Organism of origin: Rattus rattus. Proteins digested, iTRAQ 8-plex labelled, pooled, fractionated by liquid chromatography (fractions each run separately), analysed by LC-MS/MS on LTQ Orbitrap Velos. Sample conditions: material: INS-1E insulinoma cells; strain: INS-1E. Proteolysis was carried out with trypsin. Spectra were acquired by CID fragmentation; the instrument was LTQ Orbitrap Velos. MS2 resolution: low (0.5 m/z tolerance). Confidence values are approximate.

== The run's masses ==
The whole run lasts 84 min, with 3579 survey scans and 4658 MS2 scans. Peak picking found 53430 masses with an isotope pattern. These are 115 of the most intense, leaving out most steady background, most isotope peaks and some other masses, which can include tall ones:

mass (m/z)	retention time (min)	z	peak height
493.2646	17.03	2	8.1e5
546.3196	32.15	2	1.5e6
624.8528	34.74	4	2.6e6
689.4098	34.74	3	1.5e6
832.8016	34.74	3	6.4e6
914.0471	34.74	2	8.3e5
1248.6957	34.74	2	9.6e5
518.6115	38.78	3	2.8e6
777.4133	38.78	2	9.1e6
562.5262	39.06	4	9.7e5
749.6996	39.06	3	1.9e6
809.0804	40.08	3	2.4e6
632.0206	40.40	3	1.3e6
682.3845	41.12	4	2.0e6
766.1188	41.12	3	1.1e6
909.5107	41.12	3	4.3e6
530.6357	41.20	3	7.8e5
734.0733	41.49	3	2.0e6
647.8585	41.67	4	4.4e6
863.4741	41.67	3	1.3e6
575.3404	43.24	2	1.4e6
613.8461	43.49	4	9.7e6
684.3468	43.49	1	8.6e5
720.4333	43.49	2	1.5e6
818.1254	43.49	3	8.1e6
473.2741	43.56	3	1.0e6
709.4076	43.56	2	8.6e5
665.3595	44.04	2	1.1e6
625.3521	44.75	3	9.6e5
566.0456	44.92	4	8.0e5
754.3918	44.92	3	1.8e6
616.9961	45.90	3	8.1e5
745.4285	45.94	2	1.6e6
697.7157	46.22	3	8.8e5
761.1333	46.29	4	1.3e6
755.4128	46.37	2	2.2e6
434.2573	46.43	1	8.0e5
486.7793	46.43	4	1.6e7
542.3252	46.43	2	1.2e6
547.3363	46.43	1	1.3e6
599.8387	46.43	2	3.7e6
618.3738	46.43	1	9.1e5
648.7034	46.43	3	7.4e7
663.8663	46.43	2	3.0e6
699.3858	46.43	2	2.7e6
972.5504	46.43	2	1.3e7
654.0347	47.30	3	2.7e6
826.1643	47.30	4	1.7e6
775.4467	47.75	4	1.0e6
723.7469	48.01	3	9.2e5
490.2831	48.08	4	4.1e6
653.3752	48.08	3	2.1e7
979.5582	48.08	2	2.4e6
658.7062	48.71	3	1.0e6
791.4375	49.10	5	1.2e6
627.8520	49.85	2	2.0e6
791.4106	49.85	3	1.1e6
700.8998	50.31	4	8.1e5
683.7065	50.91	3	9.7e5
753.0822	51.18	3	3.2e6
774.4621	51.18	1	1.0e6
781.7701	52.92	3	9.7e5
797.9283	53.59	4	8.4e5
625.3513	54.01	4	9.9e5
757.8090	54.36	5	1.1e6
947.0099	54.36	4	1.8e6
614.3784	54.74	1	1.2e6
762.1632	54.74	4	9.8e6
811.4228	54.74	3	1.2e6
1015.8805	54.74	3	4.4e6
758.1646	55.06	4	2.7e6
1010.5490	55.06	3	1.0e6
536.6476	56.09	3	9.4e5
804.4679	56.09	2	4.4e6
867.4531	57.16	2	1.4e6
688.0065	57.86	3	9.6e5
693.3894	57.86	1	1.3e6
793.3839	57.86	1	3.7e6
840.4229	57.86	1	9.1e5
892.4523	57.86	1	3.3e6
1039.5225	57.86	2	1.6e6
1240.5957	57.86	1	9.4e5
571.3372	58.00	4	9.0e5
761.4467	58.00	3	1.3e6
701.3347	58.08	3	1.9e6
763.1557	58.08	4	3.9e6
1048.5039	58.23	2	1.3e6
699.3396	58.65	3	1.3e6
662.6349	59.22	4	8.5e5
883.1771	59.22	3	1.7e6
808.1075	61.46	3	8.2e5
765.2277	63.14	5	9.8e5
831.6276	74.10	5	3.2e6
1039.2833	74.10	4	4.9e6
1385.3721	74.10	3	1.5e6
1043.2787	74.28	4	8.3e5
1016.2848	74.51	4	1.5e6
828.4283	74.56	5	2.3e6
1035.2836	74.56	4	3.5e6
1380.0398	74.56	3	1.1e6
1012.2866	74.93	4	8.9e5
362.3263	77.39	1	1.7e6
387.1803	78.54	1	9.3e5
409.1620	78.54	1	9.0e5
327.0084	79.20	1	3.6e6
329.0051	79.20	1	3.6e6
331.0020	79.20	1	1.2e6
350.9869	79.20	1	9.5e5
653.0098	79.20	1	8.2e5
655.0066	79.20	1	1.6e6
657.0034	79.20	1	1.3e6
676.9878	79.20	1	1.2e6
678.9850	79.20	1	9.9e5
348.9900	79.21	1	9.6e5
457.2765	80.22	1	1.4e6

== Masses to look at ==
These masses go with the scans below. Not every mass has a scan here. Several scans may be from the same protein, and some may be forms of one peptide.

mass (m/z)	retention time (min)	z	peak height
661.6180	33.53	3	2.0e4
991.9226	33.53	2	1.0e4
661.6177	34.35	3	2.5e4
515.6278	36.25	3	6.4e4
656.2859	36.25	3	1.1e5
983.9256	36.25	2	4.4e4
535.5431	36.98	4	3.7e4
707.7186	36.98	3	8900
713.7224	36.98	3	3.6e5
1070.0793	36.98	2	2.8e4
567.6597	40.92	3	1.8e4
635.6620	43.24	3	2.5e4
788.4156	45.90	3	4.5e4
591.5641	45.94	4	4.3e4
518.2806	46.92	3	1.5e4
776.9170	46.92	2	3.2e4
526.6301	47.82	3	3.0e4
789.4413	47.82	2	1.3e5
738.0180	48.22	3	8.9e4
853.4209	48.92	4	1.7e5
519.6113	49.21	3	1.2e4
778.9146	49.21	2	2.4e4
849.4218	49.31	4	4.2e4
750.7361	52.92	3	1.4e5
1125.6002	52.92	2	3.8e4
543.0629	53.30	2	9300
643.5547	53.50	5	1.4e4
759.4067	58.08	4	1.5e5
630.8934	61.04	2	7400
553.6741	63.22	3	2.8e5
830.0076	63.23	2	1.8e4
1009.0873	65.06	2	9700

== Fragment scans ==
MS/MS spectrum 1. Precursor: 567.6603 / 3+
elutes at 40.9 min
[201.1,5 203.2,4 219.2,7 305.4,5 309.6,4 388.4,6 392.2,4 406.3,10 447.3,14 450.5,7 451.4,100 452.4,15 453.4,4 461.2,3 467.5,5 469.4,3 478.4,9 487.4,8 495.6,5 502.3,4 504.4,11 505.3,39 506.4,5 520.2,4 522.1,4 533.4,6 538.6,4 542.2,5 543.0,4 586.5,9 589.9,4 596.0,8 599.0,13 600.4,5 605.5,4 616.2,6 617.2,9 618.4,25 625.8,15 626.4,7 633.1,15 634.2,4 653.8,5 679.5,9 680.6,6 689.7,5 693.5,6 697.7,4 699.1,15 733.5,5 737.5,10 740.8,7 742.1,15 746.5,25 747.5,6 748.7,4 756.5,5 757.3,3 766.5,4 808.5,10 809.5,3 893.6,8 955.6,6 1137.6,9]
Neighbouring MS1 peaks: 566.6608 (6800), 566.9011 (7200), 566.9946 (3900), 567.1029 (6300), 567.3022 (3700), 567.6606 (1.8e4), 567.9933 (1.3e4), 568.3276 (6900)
Candidate: [+304.2054]-TVLQM[+15.9949]DELK[+304.2054] [very high, 99%]
Protein: Exosome RNA helicase MTR4 (Mtrex, A0A8I5ZXU0, Rattus norvegicus)
Matched peaks: y1+ = 451.4, y3+ = 693.5, y4+ = 808.5, y5+ = 955.6, y5++ = 478.4, y7++ = 599.0, b1+ = 406.3, b2+ = 505.3, b3+ = 618.4, b4+ = 746.5, b5+ = 893.6, b5++ = 447.3, b7+ = 1137.6, b8++ = 625.8, b2-H2O+ = 487.4, b3-H2O+ = 600.4, b8-H2O++ = 617.2, y1+ iso1 = 452.4, b2+ iso1 = 506.4, b4+ iso1 = 747.5, y4+ iso1 = 809.5

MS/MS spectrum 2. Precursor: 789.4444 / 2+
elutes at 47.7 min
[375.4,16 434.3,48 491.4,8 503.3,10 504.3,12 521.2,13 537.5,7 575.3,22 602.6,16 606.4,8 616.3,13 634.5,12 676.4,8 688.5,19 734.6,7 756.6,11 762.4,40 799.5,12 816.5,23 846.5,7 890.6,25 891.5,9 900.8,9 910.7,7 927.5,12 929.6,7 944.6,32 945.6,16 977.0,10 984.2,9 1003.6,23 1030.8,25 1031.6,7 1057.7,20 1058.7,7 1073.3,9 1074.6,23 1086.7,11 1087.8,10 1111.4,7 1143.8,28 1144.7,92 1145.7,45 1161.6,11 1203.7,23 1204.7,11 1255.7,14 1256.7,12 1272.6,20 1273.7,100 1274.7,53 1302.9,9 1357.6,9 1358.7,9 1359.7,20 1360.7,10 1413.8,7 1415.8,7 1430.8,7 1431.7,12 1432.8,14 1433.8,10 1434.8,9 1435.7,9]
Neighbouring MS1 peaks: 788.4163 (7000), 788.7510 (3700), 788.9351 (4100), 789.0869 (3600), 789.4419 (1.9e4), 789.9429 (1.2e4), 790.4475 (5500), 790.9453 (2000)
Candidate: [+304.2054]-ESLQQLAEVTR [very high, 99%]
Protein: Glucosidase 2 subunit beta (Prkcsh, F7EM53, Rattus norvegicus)
Matched peaks: y3+ = 375.4, y4+ = 504.3, y5+ = 575.3, y6+ = 688.5, y7+ = 816.5, y8+ = 944.6, y9+ = 1057.7, y10+ = 1144.7, b1+ = 434.3, b2+ = 521.2, b3+ = 634.5, b4+ = 762.4, b5+ = 890.6, b6+ = 1003.6, b7+ = 1074.6, b8+ = 1203.7, b9+ = 1302.9, y7-NH3+ = 799.5, y8-NH3+ = 927.5, b2-H2O+ = 503.3, b3-H2O+ = 616.3, a3+ = 606.4, a4+ = 734.6, b5+ iso1 = 891.5, y8+ iso1 = 945.6, y9+ iso1 = 1058.7, y10+ iso1 = 1145.7, b8+ iso1 = 1204.7

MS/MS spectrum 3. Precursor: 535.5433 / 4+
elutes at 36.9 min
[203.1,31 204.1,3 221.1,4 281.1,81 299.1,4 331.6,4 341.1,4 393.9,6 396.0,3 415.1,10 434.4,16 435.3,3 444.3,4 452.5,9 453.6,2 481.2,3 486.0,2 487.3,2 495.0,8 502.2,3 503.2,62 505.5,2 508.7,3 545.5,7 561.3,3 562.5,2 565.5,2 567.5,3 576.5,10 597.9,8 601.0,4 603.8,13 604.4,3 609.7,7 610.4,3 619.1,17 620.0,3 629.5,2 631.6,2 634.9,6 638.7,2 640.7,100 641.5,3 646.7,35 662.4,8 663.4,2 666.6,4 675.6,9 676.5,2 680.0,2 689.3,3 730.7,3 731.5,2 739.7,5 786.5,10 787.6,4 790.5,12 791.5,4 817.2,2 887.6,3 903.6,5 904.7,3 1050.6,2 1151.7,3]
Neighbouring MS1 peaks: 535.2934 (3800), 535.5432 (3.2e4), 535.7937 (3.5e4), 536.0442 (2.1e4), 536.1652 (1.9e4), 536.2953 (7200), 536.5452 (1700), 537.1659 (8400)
Candidate: [+304.2054]-EVEQLM[+15.9949]TPQK[+304.2054]QPS [very high, 99%]
Protein: Fatty-acid amide hydrolase 1 (Faah, P97612, Rattus norvegicus)
Matched peaks: y2+ = 203.1, y6++ = 495.0, y7++ = 545.5, y8++ = 619.1, y9++ = 675.6, y10++ = 739.7, b1+ = 434.4, b3+ = 662.4, b4+ = 790.5, b5+ = 903.6, b5++ = 452.5, b6+ = 1050.6, b7+ = 1151.7, b7++ = 576.5, a2+ = 505.5, b1+ iso1 = 435.3, b3+ iso1 = 663.4, b4+ iso1 = 791.5, b5+ iso1 = 904.7

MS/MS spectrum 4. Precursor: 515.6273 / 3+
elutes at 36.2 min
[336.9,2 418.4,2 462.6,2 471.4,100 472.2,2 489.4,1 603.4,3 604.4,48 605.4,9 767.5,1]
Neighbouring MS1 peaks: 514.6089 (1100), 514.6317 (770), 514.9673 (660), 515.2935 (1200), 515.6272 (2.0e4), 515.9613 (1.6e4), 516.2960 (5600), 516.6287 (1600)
Candidate: [+304.2054]-LADPGDREVLR [high, 90%]
Protein: Phospholipid scramblase 3 (Plscr3, Q6QBQ4, Rattus norvegicus)
Matched peaks: y8++ = 471.4, b1+ = 418.4, b2+ = 489.4, b3+ = 604.4, b3+ iso1 = 605.4

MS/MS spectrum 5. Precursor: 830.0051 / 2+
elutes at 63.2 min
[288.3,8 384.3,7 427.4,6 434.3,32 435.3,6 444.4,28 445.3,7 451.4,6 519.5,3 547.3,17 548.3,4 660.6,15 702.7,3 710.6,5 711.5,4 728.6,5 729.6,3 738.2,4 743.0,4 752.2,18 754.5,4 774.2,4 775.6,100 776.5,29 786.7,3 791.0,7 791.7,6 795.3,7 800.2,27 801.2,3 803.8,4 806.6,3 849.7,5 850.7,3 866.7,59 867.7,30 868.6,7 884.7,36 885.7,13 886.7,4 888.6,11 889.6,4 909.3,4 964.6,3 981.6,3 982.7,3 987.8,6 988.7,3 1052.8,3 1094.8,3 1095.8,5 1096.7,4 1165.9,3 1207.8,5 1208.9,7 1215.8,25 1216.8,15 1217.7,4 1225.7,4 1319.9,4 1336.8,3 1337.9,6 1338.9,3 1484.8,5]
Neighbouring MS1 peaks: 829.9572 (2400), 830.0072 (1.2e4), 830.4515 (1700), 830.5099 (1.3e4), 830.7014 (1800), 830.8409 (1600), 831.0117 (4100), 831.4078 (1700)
Candidate: [+304.2054]-EIIDLVLDRIR [very high, 99%]
Protein: Tubulin alpha-1A chain (Tuba1a, P68370, Rattus norvegicus) (or a close relative)
Matched peaks: y2+ = 288.3, y3+ = 444.4, y7+ = 884.7, b1+ = 434.3, b2+ = 547.3, b3+ = 660.6, b4+ = 775.6, b5+ = 888.6, b6+ = 987.8, b8+ = 1215.8, b10+ = 1484.8, y3-NH3+ = 427.4, y6-NH3+ = 754.5, y7-H2O+ = 866.7, y8-H2O+ = 981.6, y9-H2O+ = 1094.8, y9-NH3+ = 1095.8, y10-H2O+ = 1207.8, y10-NH3+ = 1208.9, a2+ = 519.5, b1+ iso1 = 435.3, y3+ iso1 = 445.3, b2+ iso1 = 548.3, b4+ iso1 = 776.5, y7-H2O+ iso1 = 867.7, y7+ iso1 = 885.7, b5+ iso1 = 889.6, b6+ iso1 = 988.7, y9-NH3+ iso1 = 1096.7, b8+ iso1 = 1216.8

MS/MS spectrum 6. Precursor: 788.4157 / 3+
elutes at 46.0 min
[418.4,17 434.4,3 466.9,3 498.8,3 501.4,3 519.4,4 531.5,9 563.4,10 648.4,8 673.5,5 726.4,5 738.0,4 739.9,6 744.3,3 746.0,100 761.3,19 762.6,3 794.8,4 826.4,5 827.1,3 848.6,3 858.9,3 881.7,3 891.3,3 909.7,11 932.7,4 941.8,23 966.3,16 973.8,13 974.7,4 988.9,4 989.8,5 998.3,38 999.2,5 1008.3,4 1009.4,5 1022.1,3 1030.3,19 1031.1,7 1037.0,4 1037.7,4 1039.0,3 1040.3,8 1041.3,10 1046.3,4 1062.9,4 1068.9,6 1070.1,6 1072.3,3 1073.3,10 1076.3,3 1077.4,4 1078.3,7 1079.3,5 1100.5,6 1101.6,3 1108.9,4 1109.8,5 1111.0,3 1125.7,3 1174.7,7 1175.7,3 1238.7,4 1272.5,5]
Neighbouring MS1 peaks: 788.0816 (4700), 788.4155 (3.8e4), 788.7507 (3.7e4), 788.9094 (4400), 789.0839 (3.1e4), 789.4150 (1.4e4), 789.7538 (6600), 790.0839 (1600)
Candidate: [+304.2054]-LTELSM[+15.9949]QDEELM[+15.9949]K[+304.2054]R [high, 90%]
Protein: Mitochondrial import inner membrane translocase subunit Tim10 (Timm10, P62074, Rattus norvegicus)
Matched peaks: y6+ = 1125.7, y6++ = 563.4, y13++ = 973.8, b1+ = 418.4, b2+ = 519.4, b3+ = 648.4, b4+ = 761.3, b5+ = 848.6, b8+ = 1238.7, b2-H2O+ = 501.4

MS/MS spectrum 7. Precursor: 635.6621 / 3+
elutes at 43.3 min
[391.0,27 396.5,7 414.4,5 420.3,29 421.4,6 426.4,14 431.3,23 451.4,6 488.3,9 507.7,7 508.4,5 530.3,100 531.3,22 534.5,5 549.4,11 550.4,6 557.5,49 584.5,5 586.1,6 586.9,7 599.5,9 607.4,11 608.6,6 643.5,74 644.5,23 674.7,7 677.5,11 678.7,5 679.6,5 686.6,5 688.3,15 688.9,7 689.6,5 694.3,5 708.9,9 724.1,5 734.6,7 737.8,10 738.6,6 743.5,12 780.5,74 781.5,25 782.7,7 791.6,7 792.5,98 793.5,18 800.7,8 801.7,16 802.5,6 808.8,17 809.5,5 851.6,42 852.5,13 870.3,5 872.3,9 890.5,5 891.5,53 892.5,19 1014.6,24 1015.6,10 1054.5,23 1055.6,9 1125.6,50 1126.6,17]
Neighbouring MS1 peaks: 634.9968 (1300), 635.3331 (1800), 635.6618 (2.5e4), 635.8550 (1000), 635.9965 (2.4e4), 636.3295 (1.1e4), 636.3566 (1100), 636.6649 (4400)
Candidate: [+304.2054]-DEQDVYAHLVQQR [very high, 99%]
Protein: Antigen peptide transporter 2 (Tap2, P36372, Rattus norvegicus)
Matched peaks: y3+ = 431.3, y4+ = 530.3, y5+ = 643.5, y6+ = 780.5, y6++ = 391.0, y7+ = 851.6, y7++ = 426.4, y8+ = 1014.6, y9++ = 557.5, y12++ = 743.5, b1+ = 420.3, b2+ = 549.4, b3+ = 677.5, b4+ = 792.5, b5+ = 891.5, b6+ = 1054.5, b7+ = 1125.6, b9++ = 688.3, b10++ = 737.8, y3-NH3+ = 414.4, b1+ iso1 = 421.4, y5+ iso1 = 644.5, b3+ iso1 = 678.7, y6+ iso1 = 781.5, b4+ iso1 = 793.5, y7+ iso1 = 852.5, b5+ iso1 = 892.5, y8+ iso1 = 1015.6, b6+ iso1 = 1055.6, b7+ iso1 = 1126.6

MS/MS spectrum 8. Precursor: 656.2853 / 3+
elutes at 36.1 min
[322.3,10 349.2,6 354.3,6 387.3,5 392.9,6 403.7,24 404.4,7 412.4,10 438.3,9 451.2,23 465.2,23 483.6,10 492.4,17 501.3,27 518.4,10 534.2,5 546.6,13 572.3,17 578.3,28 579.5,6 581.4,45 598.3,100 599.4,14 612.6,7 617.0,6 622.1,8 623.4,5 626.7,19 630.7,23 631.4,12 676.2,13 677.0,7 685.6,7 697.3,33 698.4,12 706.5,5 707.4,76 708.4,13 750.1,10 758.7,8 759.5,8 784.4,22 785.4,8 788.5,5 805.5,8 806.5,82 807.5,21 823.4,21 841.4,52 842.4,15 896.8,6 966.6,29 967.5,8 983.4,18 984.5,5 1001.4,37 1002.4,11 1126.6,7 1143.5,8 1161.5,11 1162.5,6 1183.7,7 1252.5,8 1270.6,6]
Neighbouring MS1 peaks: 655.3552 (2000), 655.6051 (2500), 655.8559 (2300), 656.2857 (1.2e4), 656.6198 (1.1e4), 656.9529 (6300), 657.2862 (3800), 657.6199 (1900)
Candidate: [+304.2054]-C[+57.0215]IEVC[+57.0215]C[+57.0215]GSVM[+15.9949]EM[+15.9949]R [very high, 99%]
Protein: Sodium/potassium-transporting ATPase subunit alpha-1 (Atp1a1, P06685, Rattus norvegicus)
Matched peaks: y3+ = 451.2, y4+ = 598.3, y5+ = 697.3, y5++ = 349.2, y6+ = 784.4, y6++ = 392.9, y7+ = 841.4, y8+ = 1001.4, y8++ = 501.3, y9+ = 1161.5, y9++ = 581.4, y10++ = 630.7, b1+ = 465.2, b2+ = 578.3, b3+ = 707.4, b4+ = 806.5, b5+ = 966.6, b6+ = 1126.6, b7+ = 1183.7, b8+ = 1270.6, b9++ = 685.6, b11++ = 823.4, b12++ = 896.8, y7-H2O++ = 412.4, y8-H2O+ = 983.4, y8-H2O++ = 492.4, y9-H2O+ = 1143.5, y9-H2O++ = 572.3, b4-H2O+ = 788.5, b8-H2O+ = 1252.5, b10-H2O++ = 750.1, b2+ iso1 = 579.5, y4+ iso1 = 599.4, y5+ iso1 = 698.4, b3+ iso1 = 708.4, y6+ iso1 = 785.4, b4+ iso1 = 807.5, y7+ iso1 = 842.4, b5+ iso1 = 967.5, y8-H2O+ iso1 = 984.5, y8+ iso1 = 1002.4, y9+ iso1 = 1162.5

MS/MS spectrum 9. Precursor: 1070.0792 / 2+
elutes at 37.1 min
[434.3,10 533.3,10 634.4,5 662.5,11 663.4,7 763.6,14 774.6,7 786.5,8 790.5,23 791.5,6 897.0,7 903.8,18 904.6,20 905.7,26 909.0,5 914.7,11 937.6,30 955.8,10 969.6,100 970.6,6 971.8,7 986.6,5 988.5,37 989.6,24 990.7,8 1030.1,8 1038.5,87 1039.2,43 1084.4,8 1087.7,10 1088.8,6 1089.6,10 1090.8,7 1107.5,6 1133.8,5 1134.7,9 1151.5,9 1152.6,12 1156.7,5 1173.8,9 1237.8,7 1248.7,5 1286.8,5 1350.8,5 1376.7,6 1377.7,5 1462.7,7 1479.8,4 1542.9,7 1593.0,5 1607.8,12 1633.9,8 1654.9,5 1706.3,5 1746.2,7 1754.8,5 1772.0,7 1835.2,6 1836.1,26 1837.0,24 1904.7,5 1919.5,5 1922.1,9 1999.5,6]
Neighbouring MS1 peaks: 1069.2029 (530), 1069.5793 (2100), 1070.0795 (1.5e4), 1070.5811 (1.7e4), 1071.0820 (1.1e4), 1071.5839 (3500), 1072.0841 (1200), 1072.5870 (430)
Same neutral mass as scan 3, at another charge and at about the same time. Shared peaks include that scan's b1+, b3+, b4+, b5+ and b7+.
Candidate: [+304.2054]-EVEQLM[+15.9949]TPQK[+304.2054]QPS [very high, 99%]
Protein: Fatty-acid amide hydrolase 1 (Faah, P97612, Rattus norvegicus)
Matched peaks: y4+ = 763.6, y6+ = 988.5, y7+ = 1089.6, b1+ = 434.3, b2+ = 533.3, b3+ = 662.5, b4+ = 790.5, b5+ = 903.8, b7+ = 1151.5, b8+ = 1248.7, b9+ = 1376.7, b7-H2O+ = 1133.8, b7-NH3+ = 1134.7, a3+ = 634.4, b4+ iso1 = 791.5, y6+ iso1 = 989.6, y7+ iso1 = 1090.8, b9+ iso1 = 1377.7

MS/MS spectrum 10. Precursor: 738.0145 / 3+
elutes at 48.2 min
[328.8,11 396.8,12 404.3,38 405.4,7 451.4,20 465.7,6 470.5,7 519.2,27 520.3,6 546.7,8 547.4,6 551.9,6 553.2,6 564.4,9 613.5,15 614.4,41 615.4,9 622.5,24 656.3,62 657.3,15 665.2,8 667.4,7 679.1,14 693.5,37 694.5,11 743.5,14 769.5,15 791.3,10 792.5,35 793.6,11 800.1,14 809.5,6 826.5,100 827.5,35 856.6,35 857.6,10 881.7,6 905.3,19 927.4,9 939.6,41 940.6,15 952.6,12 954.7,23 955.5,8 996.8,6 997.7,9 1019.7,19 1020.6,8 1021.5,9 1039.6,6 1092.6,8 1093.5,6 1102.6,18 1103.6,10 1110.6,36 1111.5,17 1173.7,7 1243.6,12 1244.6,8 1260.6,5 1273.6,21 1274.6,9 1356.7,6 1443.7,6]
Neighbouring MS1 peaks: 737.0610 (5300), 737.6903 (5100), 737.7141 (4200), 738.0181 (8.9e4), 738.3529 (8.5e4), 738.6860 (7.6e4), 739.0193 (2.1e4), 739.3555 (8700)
Candidate: [+304.2054]-VC[+57.0215]EVC[+57.0215]SAYLGLHDNDR [very high, 99%]
Protein: LUC7-like (Luc7l1, G3V9R0, Rattus norvegicus)
Matched peaks: y4+ = 519.2, y5+ = 656.3, y5++ = 328.8, y6+ = 769.5, y7+ = 826.5, y8+ = 939.6, y8++ = 470.5, y9+ = 1102.6, y9++ = 551.9, y10+ = 1173.7, y11+ = 1260.6, b2+ = 564.4, b3+ = 693.5, b4+ = 792.5, b4++ = 396.8, b5+ = 952.6, b6+ = 1039.6, b7+ = 1110.6, b8+ = 1273.6, b10+ = 1443.7, b15++ = 1019.7, y7-NH3+ = 809.5, y11-NH3+ = 1243.6, b6-H2O+ = 1021.5, b7-H2O+ = 1092.6, b1+ or y3+ = 404.3, b13++ or y15++ = 905.3, y4+ iso1 = 520.3, y5+ iso1 = 657.3, b3+ iso1 = 694.5, b4+ iso1 = 793.6, y7+ iso1 = 827.5, y8+ iso1 = 940.6, b7-H2O+ iso1 = 1093.5, y9+ iso1 = 1103.6, b7+ iso1 = 1111.5, y11-NH3+ iso1 = 1244.6, b8+ iso1 = 1274.6

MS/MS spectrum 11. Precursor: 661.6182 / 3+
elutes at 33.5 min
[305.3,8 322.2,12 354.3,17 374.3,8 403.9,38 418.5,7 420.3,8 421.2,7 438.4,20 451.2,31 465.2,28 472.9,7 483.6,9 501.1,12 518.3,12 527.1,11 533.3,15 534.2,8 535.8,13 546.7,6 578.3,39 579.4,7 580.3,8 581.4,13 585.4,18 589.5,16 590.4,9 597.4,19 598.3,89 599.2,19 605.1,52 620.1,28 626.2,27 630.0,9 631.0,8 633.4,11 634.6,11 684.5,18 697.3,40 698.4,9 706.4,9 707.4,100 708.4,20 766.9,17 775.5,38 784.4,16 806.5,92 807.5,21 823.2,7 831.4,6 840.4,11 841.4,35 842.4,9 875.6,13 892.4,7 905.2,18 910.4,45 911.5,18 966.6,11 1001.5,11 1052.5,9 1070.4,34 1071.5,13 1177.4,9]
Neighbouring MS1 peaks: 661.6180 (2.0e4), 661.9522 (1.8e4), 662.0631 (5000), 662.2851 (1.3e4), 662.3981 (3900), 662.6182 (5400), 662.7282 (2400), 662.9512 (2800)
Against scan 8, this peptide measures about 16.00 Da heavier. Shared peaks include that scan's b1+, b2+, b3+, b4+, b5+ and y3+. Shifted by that mass, divided by the ion's charge: that scan's b11++ to 831.4, b12++ to 905.2, y9+ to 1177.4, y9++ to 589.5.
Candidate: [+304.2054]-C[+57.0215]IEVC[+57.0215]C[+57.0215]GSVM[+31.9898]EM[+15.9949]R [high, 85%] or another sequence or form [very low, 15%]
Protein: Sodium/potassium-transporting ATPase subunit alpha-1 (Atp1a1, P06685, Rattus norvegicus)
Matched peaks: y2+ = 322.2, y3+ = 451.2, y9+ = 1177.4, y9++ = 589.5, b1+ = 465.2, b2+ = 578.3, b3+ = 707.4, b4+ = 806.5, b4++ = 403.9, b5+ = 966.6, b10++ = 766.9, b11++ = 831.4, b12++ = 905.2, y7-H2O++ = 420.3, y9-H2O++ = 580.3, y10-H2O++ = 630.0, b2+ iso1 = 579.4, b3+ iso1 = 708.4, b4+ iso1 = 807.5

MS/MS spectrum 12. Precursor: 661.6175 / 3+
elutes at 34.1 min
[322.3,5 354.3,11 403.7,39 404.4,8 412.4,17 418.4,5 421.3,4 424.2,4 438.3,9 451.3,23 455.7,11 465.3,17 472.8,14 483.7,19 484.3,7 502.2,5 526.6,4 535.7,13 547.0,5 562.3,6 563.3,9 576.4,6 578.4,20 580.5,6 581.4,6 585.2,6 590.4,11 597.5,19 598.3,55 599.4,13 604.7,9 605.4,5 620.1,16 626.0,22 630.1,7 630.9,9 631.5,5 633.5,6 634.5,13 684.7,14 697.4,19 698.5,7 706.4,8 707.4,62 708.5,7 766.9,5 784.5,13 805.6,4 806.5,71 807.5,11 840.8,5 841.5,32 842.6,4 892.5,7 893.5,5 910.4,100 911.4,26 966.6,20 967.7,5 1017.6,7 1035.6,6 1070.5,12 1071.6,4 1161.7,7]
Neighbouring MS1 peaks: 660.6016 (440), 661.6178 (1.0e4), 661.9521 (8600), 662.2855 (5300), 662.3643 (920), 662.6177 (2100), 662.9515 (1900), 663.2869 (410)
The same precursor as scan 11. Shared peaks include scan 11's b2+, b3+, b4+, b4++, b5+, b10++, y2+ and y3+.
Candidate: [+304.2054]-C[+57.0215]IEVC[+57.0215]C[+57.0215]GSVM[+31.9898]EM[+15.9949]R [high, 85%] or another sequence or form [very low, 15%]
Protein: Sodium/potassium-transporting ATPase subunit alpha-1 (Atp1a1, P06685, Rattus norvegicus)
Matched peaks: y2+ = 322.3, y3+ = 451.3, b1+ = 465.3, b2+ = 578.4, b3+ = 707.4, b3++ = 354.3, b4+ = 806.5, b4++ = 403.7, b5+ = 966.6, b10++ = 766.9, b3+ iso1 = 708.5, b4+ iso1 = 807.5, b5+ iso1 = 967.7

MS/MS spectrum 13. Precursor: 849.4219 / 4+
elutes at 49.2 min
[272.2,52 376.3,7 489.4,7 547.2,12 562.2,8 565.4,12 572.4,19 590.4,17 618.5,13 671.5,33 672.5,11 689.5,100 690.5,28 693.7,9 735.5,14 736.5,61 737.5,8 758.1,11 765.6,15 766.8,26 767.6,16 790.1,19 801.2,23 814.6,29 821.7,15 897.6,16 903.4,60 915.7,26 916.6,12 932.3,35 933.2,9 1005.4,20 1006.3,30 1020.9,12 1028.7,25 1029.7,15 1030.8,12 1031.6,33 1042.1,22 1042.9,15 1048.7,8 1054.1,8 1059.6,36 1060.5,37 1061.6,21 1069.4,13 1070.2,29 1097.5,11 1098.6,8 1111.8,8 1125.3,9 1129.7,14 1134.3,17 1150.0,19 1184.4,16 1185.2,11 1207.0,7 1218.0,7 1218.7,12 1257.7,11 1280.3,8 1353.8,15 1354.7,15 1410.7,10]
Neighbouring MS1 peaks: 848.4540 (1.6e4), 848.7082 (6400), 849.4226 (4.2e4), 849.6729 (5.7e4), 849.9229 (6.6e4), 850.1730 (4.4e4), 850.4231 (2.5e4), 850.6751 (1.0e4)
Candidate: [+304.2054]-ALTVPELTQQM[+15.9949]FDSK[+304.2054]NMM[+15.9949]AAC[+57.0215]DPR [moderate, 65%] or [+304.2054]-ALTVPELTQQM[+15.9949]FDSK[+304.2054]NM[+15.9949]MAAC[+57.0215]DPR [very low, 30%] or [+304.2054]-ALTVPELTQQMFDSK[+304.2054]NM[+15.9949]M[+15.9949]AAC[+57.0215]DPR [very low, 5%]
Protein: Tubulin beta-2B chain (Tubb2b, Q3KRE8, Rattus norvegicus) (or a close relative)
Matched peaks, assuming the first: y2+ = 272.2, y4+ = 547.2, y5+ = 618.5, y11++ = 801.2, y13++ = 932.3, y14++ = 1005.4, y15++ = 1069.4, y17++ = 1184.4, b1+ = 376.3, b2+ = 489.4, b3+ = 590.4, b6+ = 915.7, b7+ = 1028.7, b8+ = 1129.7, b9+ = 1257.7, b17++ = 1280.3, y15-H2O++ = 1060.5, b3-H2O+ = 572.4, b4-H2O+ = 671.5, b6-H2O+ = 897.6, b8-H2O+ = 1111.8, b4+ or y6+ = 689.5, y20++ or b18++ = 1353.8, b4-H2O+ iso1 = 672.5, b6+ iso1 = 916.6, b7+ iso1 = 1029.7

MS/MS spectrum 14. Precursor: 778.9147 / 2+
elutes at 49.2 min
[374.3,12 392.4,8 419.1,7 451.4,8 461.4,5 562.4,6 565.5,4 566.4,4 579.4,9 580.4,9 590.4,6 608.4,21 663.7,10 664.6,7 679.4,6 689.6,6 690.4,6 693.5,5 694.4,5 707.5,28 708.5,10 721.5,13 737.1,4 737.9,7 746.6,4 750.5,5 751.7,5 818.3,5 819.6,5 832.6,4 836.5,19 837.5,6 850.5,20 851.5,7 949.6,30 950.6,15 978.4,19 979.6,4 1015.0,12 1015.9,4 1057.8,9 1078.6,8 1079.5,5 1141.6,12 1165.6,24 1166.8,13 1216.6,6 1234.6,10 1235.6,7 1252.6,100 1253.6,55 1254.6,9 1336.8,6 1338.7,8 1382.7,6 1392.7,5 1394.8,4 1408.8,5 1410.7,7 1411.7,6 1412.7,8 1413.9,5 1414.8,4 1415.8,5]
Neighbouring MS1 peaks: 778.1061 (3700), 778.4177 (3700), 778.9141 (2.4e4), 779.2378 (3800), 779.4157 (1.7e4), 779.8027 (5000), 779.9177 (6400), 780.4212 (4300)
Candidate: [+304.2054]-SSELEQYLQR [very high, 99%]
Protein: Switching B-cell complex subunit SWAP70 (Swap70, D3ZRE7, Rattus norvegicus)
Matched peaks: y4+ = 579.4, y5+ = 707.5, y6+ = 836.5, y7+ = 949.6, y8+ = 1078.6, y9+ = 1165.6, b1+ = 392.4, b3+ = 608.4, b4+ = 721.5, b5+ = 850.5, b6+ = 978.4, b7+ = 1141.6, b9+ = 1382.7, y4-NH3+ = 562.4, y5-NH3+ = 690.4, b2-H2O+ = 461.4, b3-H2O+ = 590.4, a2+ = 451.4, a3+ = 580.4, a4+ = 693.5, y5+ iso1 = 708.5, y6+ iso1 = 837.5, b5+ iso1 = 851.5, y7+ iso1 = 950.6, b6+ iso1 = 979.6, y8+ iso1 = 1079.5, y9+ iso1 = 1166.8

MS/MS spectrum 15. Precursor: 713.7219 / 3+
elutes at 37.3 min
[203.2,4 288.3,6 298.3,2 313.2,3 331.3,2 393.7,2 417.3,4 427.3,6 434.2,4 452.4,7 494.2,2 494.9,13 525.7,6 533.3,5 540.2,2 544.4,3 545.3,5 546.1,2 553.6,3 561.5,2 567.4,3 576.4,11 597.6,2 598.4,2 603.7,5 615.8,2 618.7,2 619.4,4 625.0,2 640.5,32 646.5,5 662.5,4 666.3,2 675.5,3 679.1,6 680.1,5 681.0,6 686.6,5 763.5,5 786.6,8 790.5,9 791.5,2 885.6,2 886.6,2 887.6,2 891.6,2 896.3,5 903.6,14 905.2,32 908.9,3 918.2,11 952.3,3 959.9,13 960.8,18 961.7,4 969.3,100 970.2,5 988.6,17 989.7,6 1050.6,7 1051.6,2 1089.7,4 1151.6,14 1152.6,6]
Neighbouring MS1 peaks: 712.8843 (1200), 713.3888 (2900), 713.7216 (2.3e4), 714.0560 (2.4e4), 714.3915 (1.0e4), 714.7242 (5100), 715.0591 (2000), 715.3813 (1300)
The same neutral mass as scan 9, at another charge and at about the same time. Shared peaks include that scan's b2+, b3+, b4+, b5+, b7+, y4+, y6+ and y7+.
Candidate: [+304.2054]-EVEQLM[+15.9949]TPQK[+304.2054]QPS [very high, 99%]
Protein: Fatty-acid amide hydrolase 1 (Faah, P97612, Rattus norvegicus)
Matched peaks: y2+ = 203.2, y3+ = 331.3, y4+ = 763.5, y5+ = 891.6, y6+ = 988.6, y6++ = 494.9, y7+ = 1089.7, y7++ = 545.3, y9++ = 675.5, b1+ = 434.2, b2+ = 533.3, b3+ = 662.5, b4+ = 790.5, b5+ = 903.6, b6+ = 1050.6, b7+ = 1151.6, b7++ = 576.4, b10++ = 905.2, b11++ = 969.3, y3-H2O+ = 313.2, b5-NH3+ = 886.6, b7-H2O++ = 567.4, b11-H2O++ = 959.9, b4+ iso1 = 791.5, y6+ iso1 = 989.7, b6+ iso1 = 1051.6, b7+ iso1 = 1152.6

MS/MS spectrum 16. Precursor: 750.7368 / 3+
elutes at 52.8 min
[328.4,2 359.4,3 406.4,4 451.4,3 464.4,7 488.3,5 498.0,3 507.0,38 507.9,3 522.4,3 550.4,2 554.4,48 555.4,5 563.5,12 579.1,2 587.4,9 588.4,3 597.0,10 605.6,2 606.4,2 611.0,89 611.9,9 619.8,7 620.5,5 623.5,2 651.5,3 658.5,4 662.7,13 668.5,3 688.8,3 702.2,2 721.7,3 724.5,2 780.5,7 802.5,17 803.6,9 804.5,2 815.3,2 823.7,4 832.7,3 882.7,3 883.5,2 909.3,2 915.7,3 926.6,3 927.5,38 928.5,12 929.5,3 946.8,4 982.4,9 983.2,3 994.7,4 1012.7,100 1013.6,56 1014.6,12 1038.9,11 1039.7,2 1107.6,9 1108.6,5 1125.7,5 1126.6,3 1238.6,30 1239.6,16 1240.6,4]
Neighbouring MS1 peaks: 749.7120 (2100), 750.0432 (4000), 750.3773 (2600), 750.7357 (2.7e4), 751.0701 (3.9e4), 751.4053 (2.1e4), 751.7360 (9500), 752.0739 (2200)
Candidate: [+304.2054]-TSSAEM[+15.9949]PTIPLGSAVEAIR [very high, 99%]
Protein: MICOS complex subunit Mic60 (Immt, Q3KR86, Rattus norvegicus)
Matched peaks: y3+ = 359.4, y4+ = 488.3, y5+ = 587.4, y6+ = 658.5, y8+ = 802.5, y9+ = 915.7, y10+ = 1012.7, y10++ = 507.0, y13++ = 662.7, b1+ = 406.4, b4+ = 651.5, b5+ = 780.5, b6+ = 927.5, b9+ = 1238.6, b10++ = 668.5, b17++ = 982.4, b18++ = 1038.9, y10-H2O+ = 994.7, b8-H2O+ = 1107.6, b9-H2O++ = 611.0, a4+ = 623.5, y11++ or b8++ = 563.5, y5+ iso1 = 588.4, y8+ iso1 = 803.6, b6+ iso1 = 928.5, y10+ iso1 = 1013.6, b8-H2O+ iso1 = 1108.6, b9+ iso1 = 1239.6

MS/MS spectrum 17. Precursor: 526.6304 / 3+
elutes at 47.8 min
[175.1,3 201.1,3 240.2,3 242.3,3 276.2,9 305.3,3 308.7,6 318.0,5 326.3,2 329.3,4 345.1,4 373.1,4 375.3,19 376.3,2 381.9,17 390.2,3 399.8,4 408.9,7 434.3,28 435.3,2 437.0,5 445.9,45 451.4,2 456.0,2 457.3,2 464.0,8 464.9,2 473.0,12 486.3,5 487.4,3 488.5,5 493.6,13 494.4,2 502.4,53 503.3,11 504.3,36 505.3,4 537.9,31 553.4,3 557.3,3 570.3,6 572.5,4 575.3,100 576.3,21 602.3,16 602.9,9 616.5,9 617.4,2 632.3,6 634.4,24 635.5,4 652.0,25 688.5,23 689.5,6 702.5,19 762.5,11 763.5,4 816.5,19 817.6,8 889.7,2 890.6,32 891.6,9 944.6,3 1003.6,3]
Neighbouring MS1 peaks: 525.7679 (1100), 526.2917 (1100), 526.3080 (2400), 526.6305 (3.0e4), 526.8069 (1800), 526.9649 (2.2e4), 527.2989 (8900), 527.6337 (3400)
Same neutral mass as scan 2, at another charge and at about the same time. Recurring here: that scan's b5+, b6+, y3+, y4+, y5+, y6+, y7+ and y8+.
Candidate: [+304.2054]-ESLQQLAEVTR [very high, 99%]
Protein: Glucosidase 2 subunit beta (Prkcsh, F7EM53, Rattus norvegicus)
Matched peaks: y1+ = 175.1, y2+ = 276.2, y3+ = 375.3, y4+ = 504.3, y5+ = 575.3, y6+ = 688.5, y7+ = 816.5, y7++ = 408.9, y8+ = 944.6, y8++ = 473.0, b1+ = 434.3, b3+ = 634.4, b4+ = 762.5, b4++ = 381.9, b5+ = 890.6, b5++ = 445.9, b6+ = 1003.6, b6++ = 502.4, b7++ = 537.9, b8++ = 602.3, b9++ = 652.0, b10++ = 702.5, y4-H2O+ = 486.3, b3-H2O+ = 616.5, b6-H2O++ = 493.6, y3+ iso1 = 376.3, b1+ iso1 = 435.3, y4+ iso1 = 505.3, y5+ iso1 = 576.3, b3-H2O+ iso1 = 617.4, b3+ iso1 = 635.5, y6+ iso1 = 689.5, b4+ iso1 = 763.5, y7+ iso1 = 817.6, b5+ iso1 = 891.6

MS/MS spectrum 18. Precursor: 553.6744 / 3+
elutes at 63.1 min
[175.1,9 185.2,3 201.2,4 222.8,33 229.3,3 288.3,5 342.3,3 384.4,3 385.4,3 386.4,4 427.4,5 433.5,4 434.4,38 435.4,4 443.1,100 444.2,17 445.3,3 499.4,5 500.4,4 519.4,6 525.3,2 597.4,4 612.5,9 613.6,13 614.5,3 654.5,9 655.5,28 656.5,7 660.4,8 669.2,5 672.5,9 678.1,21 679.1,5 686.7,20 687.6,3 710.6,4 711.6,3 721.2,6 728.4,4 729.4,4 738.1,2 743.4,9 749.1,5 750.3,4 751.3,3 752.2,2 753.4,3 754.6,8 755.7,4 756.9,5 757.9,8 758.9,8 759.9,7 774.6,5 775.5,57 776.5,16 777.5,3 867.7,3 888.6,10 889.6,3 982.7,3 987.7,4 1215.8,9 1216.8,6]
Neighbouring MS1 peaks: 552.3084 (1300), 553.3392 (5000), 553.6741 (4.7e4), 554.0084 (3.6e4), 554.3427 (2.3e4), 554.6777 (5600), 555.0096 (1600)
Same neutral mass as scan 5, at another charge and at about the same time. Shared peaks include that scan's b1+, b3+, b4+, b5+, b6+, b8+ and y2+.
Candidate: [+304.2054]-EIIDLVLDRIR [very high, 99%]
Protein: Tubulin alpha-1A chain (Tuba1a, P68370, Rattus norvegicus) (or a close relative)
Matched peaks: y1+ = 175.1, y2+ = 288.3, y3++ = 222.8, y5+ = 672.5, y6++ = 386.4, y7++ = 443.1, y10++ = 613.6, b1+ = 434.4, b3+ = 660.4, b4+ = 775.5, b5+ = 888.6, b6+ = 987.7, b8+ = 1215.8, b9++ = 686.7, b10++ = 743.4, y3-NH3+ = 427.4, y5-H2O+ = 654.5, y5-NH3+ = 655.5, y6-NH3+ = 754.6, a2+ = 519.4, b1+ iso1 = 435.4, y5-NH3+ iso1 = 656.5, y6-NH3+ iso1 = 755.7, b4+ iso1 = 776.5, b5+ iso1 = 889.6, b8+ iso1 = 1216.8

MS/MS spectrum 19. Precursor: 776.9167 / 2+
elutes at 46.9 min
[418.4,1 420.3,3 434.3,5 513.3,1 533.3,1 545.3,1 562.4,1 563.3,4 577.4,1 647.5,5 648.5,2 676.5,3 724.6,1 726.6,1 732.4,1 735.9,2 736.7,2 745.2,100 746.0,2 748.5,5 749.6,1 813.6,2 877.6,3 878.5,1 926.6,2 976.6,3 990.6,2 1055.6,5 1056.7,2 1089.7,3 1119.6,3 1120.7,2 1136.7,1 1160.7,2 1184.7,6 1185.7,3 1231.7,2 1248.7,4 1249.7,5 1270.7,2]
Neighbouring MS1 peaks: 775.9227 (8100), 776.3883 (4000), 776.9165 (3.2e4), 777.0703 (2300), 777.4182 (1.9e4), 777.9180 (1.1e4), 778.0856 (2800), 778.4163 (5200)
Candidate: [+304.2054]-EELSNVLAAM[+15.9949]R [very high, 99%]
Protein: Large ribosomal subunit protein eL36 (Rpl36, P39032, Rattus norvegicus)
Matched peaks: y9+ = 990.6, y10+ = 1119.6, b1+ = 434.3, b2+ = 563.3, b6+ = 976.6, b7+ = 1089.7, b8+ = 1160.7, y10+ iso1 = 1120.7

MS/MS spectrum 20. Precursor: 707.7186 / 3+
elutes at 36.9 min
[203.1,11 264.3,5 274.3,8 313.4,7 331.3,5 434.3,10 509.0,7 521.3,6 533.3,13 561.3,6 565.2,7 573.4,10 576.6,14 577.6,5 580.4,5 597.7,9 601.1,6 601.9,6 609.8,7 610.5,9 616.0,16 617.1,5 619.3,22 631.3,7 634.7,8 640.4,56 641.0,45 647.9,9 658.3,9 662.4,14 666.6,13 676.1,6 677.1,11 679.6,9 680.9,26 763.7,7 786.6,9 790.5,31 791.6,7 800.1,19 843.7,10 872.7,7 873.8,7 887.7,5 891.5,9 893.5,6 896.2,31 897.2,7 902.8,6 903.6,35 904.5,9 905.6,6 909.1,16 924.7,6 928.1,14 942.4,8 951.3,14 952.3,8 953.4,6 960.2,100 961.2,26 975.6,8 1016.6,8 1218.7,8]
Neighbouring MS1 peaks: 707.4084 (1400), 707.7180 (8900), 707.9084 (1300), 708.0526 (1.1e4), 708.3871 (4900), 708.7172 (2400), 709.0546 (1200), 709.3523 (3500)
Compared with scan 9, the neutral mass is about 18.01 Da lighter. Recurring here: that scan's b1+, b2+, b3+, b4+ and b5+.
Candidate: [+304.2054]-EVEQLM[+15.9949]T[-18.0106]PQK[+304.2054]QPS [low, 50%] or [+304.2054]-EVEQLMT[-18.0106]P[+15.9949]QK[+304.2054]QPS [very low, 10%] or another sequence or form [low, 40%]
Protein: Fatty-acid amide hydrolase 1 (Faah, P97612, Rattus norvegicus), if the peptide is right
Matched peaks, assuming the first: y2+ = 203.1, y3+ = 331.3, y5+ = 891.5, y8+ = 1218.7, y8++ = 609.8, y9++ = 666.6, b1+ = 434.3, b2+ = 533.3, b3+ = 662.4, b4+ = 790.5, b5+ = 903.6, b8++ = 616.0, b10++ = 896.2, b11++ = 960.2, b11-H2O++ = 951.3, b4+ iso1 = 791.6, b5+ iso1 = 904.5

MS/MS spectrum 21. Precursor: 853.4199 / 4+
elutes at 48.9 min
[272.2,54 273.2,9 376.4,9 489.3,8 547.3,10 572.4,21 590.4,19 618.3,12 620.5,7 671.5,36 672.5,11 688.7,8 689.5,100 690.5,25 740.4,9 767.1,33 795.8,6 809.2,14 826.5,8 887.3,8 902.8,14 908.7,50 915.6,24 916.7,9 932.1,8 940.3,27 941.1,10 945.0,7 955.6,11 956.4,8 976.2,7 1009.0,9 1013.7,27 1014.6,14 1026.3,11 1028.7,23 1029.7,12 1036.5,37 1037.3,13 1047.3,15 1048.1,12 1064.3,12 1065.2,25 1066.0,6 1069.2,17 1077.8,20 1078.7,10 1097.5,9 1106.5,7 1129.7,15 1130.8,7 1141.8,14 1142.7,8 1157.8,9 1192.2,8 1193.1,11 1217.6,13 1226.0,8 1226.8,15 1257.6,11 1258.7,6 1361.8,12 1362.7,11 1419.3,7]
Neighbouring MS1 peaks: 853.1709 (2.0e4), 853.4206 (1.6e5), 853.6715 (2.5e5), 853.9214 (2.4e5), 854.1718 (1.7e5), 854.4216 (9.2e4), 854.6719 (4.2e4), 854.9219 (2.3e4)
Candidate: [+304.2054]-ALTVPELTQQM[+15.9949]FDSK[+304.2054]NMM[+31.9898]AAC[+57.0215]DPR [low, 45%] or [+304.2054]-ALTVPELTQQM[+15.9949]FDSK[+304.2054]NM[+31.9898]MAAC[+57.0215]DPR [low, 40%] or another sequence or form [very low, 15%]
Protein: Tubulin beta-2B chain (Tubb2b, Q3KRE8, Rattus norvegicus) (or a close relative)
Matched peaks, assuming the first: y2+ = 272.2, y4+ = 547.3, y5+ = 618.3, y9+ = 1097.5, y11++ = 809.2, y13++ = 940.3, y14++ = 1013.7, y15++ = 1077.8, y16++ = 1141.8, y17++ = 1192.2, b1+ = 376.4, b2+ = 489.3, b3+ = 590.4, b4+ = 689.5, b6+ = 915.6, b7+ = 1028.7, b8+ = 1129.7, b11++ = 767.1, b15++ = 1157.8, b3-H2O+ = 572.4, b4-H2O+ = 671.5, y20++ or b18++ = 1361.8, b4-H2O+ iso1 = 672.5, b4+ iso1 = 690.5, b6+ iso1 = 916.7, b7+ iso1 = 1029.7, b8+ iso1 = 1130.8

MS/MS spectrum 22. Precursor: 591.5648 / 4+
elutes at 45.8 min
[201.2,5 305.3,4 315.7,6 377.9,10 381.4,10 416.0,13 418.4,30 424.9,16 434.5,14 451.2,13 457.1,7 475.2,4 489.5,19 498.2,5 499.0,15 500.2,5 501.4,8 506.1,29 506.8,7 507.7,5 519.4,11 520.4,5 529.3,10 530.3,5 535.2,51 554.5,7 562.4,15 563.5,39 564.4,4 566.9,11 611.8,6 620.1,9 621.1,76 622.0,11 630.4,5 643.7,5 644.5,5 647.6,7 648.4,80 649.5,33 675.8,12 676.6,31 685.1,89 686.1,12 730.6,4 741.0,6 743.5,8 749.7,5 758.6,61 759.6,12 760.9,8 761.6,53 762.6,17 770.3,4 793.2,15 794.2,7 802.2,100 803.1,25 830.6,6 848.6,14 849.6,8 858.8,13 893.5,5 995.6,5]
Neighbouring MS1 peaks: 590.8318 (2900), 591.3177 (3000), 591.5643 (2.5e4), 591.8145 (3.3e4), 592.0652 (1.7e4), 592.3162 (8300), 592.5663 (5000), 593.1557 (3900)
The same neutral mass as scan 6, at another charge and at about the same time. Recurring here: scan 6's b1+, b2+, b3+, b4+, b5+ and y6++.
Candidate: [+304.2054]-LTELSM[+15.9949]QDEELM[+15.9949]K[+304.2054]R [very high, 99%]
Protein: Mitochondrial import inner membrane translocase subunit Tim10 (Timm10, P62074, Rattus norvegicus)
Matched peaks: y3++ = 377.9, y4++ = 434.5, y5++ = 499.0, y6++ = 563.5, y7++ = 621.1, y8++ = 685.1, y9++ = 758.6, y9+++ = 506.1, y10++ = 802.2, y10+++ = 535.2, y11++ = 858.8, b1+ = 418.4, b2+ = 519.4, b3+ = 648.4, b4+ = 761.6, b5+ = 848.6, b6+ = 995.6, b7++ = 562.4, b8++ = 620.1, y10-H2O++ = 793.2, b2-H2O+ = 501.4, b3-H2O+ = 630.4, b4-H2O+ = 743.5, b5-H2O+ = 830.6, b2+ iso1 = 520.4, b3+ iso1 = 649.5, b4+ iso1 = 762.6

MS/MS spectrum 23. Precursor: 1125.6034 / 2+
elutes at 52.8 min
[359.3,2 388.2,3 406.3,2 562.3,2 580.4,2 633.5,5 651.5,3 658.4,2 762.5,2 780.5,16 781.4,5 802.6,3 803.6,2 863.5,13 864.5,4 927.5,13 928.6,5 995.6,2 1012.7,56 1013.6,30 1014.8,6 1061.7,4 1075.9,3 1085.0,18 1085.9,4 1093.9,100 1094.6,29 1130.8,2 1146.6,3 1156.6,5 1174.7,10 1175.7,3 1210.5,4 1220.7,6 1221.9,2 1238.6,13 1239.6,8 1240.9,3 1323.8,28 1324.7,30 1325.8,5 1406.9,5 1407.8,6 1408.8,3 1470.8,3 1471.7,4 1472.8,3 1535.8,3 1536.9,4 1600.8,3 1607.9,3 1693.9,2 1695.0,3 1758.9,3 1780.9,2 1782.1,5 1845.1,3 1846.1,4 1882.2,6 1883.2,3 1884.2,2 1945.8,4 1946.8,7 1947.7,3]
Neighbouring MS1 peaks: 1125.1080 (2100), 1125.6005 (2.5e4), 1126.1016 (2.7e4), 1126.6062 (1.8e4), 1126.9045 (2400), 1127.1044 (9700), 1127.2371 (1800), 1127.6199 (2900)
Same neutral mass as scan 16, at another charge and at about the same time. The peaks in common include scan 16's b4+, b5+, b6+, b9+, y3+, y6+, y8+ and y10+.
Candidate: [+304.2054]-TSSAEM[+15.9949]PTIPLGSAVEAIR [very high, 99%]
Protein: MICOS complex subunit Mic60 (Immt, Q3KR86, Rattus norvegicus)
Matched peaks: y3+ = 359.3, y6+ = 658.4, y8+ = 802.6, y10+ = 1012.7, y13+ = 1323.8, y14+ = 1470.8, y18+ = 1845.1, b1+ = 406.3, b3+ = 580.4, b4+ = 651.5, b5+ = 780.5, b6+ = 927.5, b9+ = 1238.6, y10-NH3+ = 995.6, b3-H2O+ = 562.3, b4-H2O+ = 633.5, b5-H2O+ = 762.5, b9-H2O+ = 1220.7, b5+ iso1 = 781.4, b6+ iso1 = 928.6, y10+ iso1 = 1013.6, b9-H2O+ iso1 = 1221.9, b9+ iso1 = 1239.6, y18+ iso1 = 1846.1

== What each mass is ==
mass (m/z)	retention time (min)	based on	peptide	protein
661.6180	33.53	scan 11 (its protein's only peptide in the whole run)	[+304.2054]-C[+57.0215]IEVC[+57.0215]C[+57.0215]GSVM[+31.9898]EM[+15.9949]R	Atp1a1 (rests on one peptide)
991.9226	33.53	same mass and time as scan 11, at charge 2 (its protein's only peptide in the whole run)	[+304.2054]-C[+57.0215]IEVC[+57.0215]C[+57.0215]GSVM[+31.9898]EM[+15.9949]R	Atp1a1 (rests on one peptide)
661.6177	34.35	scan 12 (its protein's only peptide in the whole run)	[+304.2054]-C[+57.0215]IEVC[+57.0215]C[+57.0215]GSVM[+31.9898]EM[+15.9949]R	Atp1a1 (rests on one peptide)
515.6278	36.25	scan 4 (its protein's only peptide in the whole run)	[+304.2054]-LADPGDREVLR	Plscr3 (rests on one peptide)
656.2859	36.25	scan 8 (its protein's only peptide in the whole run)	[+304.2054]-C[+57.0215]IEVC[+57.0215]C[+57.0215]GSVM[+15.9949]EM[+15.9949]R	Atp1a1 (rests on one peptide)
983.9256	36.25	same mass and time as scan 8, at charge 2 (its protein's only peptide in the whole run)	[+304.2054]-C[+57.0215]IEVC[+57.0215]C[+57.0215]GSVM[+15.9949]EM[+15.9949]R	Atp1a1 (rests on one peptide)
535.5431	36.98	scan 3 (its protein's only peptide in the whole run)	[+304.2054]-EVEQLM[+15.9949]TPQK[+304.2054]QPS	Faah (rests on one peptide)
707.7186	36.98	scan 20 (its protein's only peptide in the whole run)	[+304.2054]-EVEQLM[+15.9949]T[-18.0106]PQK[+304.2054]QPS (uncertain)	Faah, if the peptide is right (rests on one peptide)
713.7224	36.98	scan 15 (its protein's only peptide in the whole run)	[+304.2054]-EVEQLM[+15.9949]TPQK[+304.2054]QPS	Faah (rests on one peptide)
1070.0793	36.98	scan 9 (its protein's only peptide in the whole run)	[+304.2054]-EVEQLM[+15.9949]TPQK[+304.2054]QPS	Faah (rests on one peptide)
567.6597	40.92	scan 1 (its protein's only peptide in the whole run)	[+304.2054]-TVLQM[+15.9949]DELK[+304.2054]	Mtrex (rests on one peptide)
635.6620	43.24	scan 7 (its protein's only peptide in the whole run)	[+304.2054]-DEQDVYAHLVQQR	Tap2 (rests on one peptide)
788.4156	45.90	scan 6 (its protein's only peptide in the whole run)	[+304.2054]-LTELSM[+15.9949]QDEELM[+15.9949]K[+304.2054]R	Timm10 (rests on one peptide)
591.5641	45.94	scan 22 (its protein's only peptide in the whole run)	[+304.2054]-LTELSM[+15.9949]QDEELM[+15.9949]K[+304.2054]R	Timm10 (rests on one peptide)
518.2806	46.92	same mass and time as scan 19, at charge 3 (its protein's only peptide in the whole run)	[+304.2054]-EELSNVLAAM[+15.9949]R	Rpl36 (rests on one peptide)
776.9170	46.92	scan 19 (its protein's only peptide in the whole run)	[+304.2054]-EELSNVLAAM[+15.9949]R	Rpl36 (rests on one peptide)
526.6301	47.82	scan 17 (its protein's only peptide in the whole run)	[+304.2054]-ESLQQLAEVTR	Prkcsh (rests on one peptide)
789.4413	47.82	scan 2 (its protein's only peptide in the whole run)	[+304.2054]-ESLQQLAEVTR	Prkcsh (rests on one peptide)
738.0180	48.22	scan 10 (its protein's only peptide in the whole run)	[+304.2054]-VC[+57.0215]EVC[+57.0215]SAYLGLHDNDR	Luc7l1 (rests on one peptide)
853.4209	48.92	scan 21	[+304.2054]-ALTVPELTQQM[+15.9949]FDSK[+304.2054]NMM[+31.9898]AAC[+57.0215]DPR (site uncertain)	Tubb2b (or a close relative)
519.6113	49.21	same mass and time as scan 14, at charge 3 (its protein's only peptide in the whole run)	[+304.2054]-SSELEQYLQR	Swap70 (rests on one peptide)
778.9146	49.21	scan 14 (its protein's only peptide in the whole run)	[+304.2054]-SSELEQYLQR	Swap70 (rests on one peptide)
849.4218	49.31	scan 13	[+304.2054]-ALTVPELTQQM[+15.9949]FDSK[+304.2054]NMM[+15.9949]AAC[+57.0215]DPR (site uncertain)	Tubb2b (or a close relative)
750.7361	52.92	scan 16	[+304.2054]-TSSAEM[+15.9949]PTIPLGSAVEAIR	Immt
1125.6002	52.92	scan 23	[+304.2054]-TSSAEM[+15.9949]PTIPLGSAVEAIR	Immt
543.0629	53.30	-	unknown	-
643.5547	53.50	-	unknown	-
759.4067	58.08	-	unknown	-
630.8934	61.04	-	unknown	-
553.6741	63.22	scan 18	[+304.2054]-EIIDLVLDRIR	Tuba1a (or a close relative)
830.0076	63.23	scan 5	[+304.2054]-EIIDLVLDRIR	Tuba1a (or a close relative)
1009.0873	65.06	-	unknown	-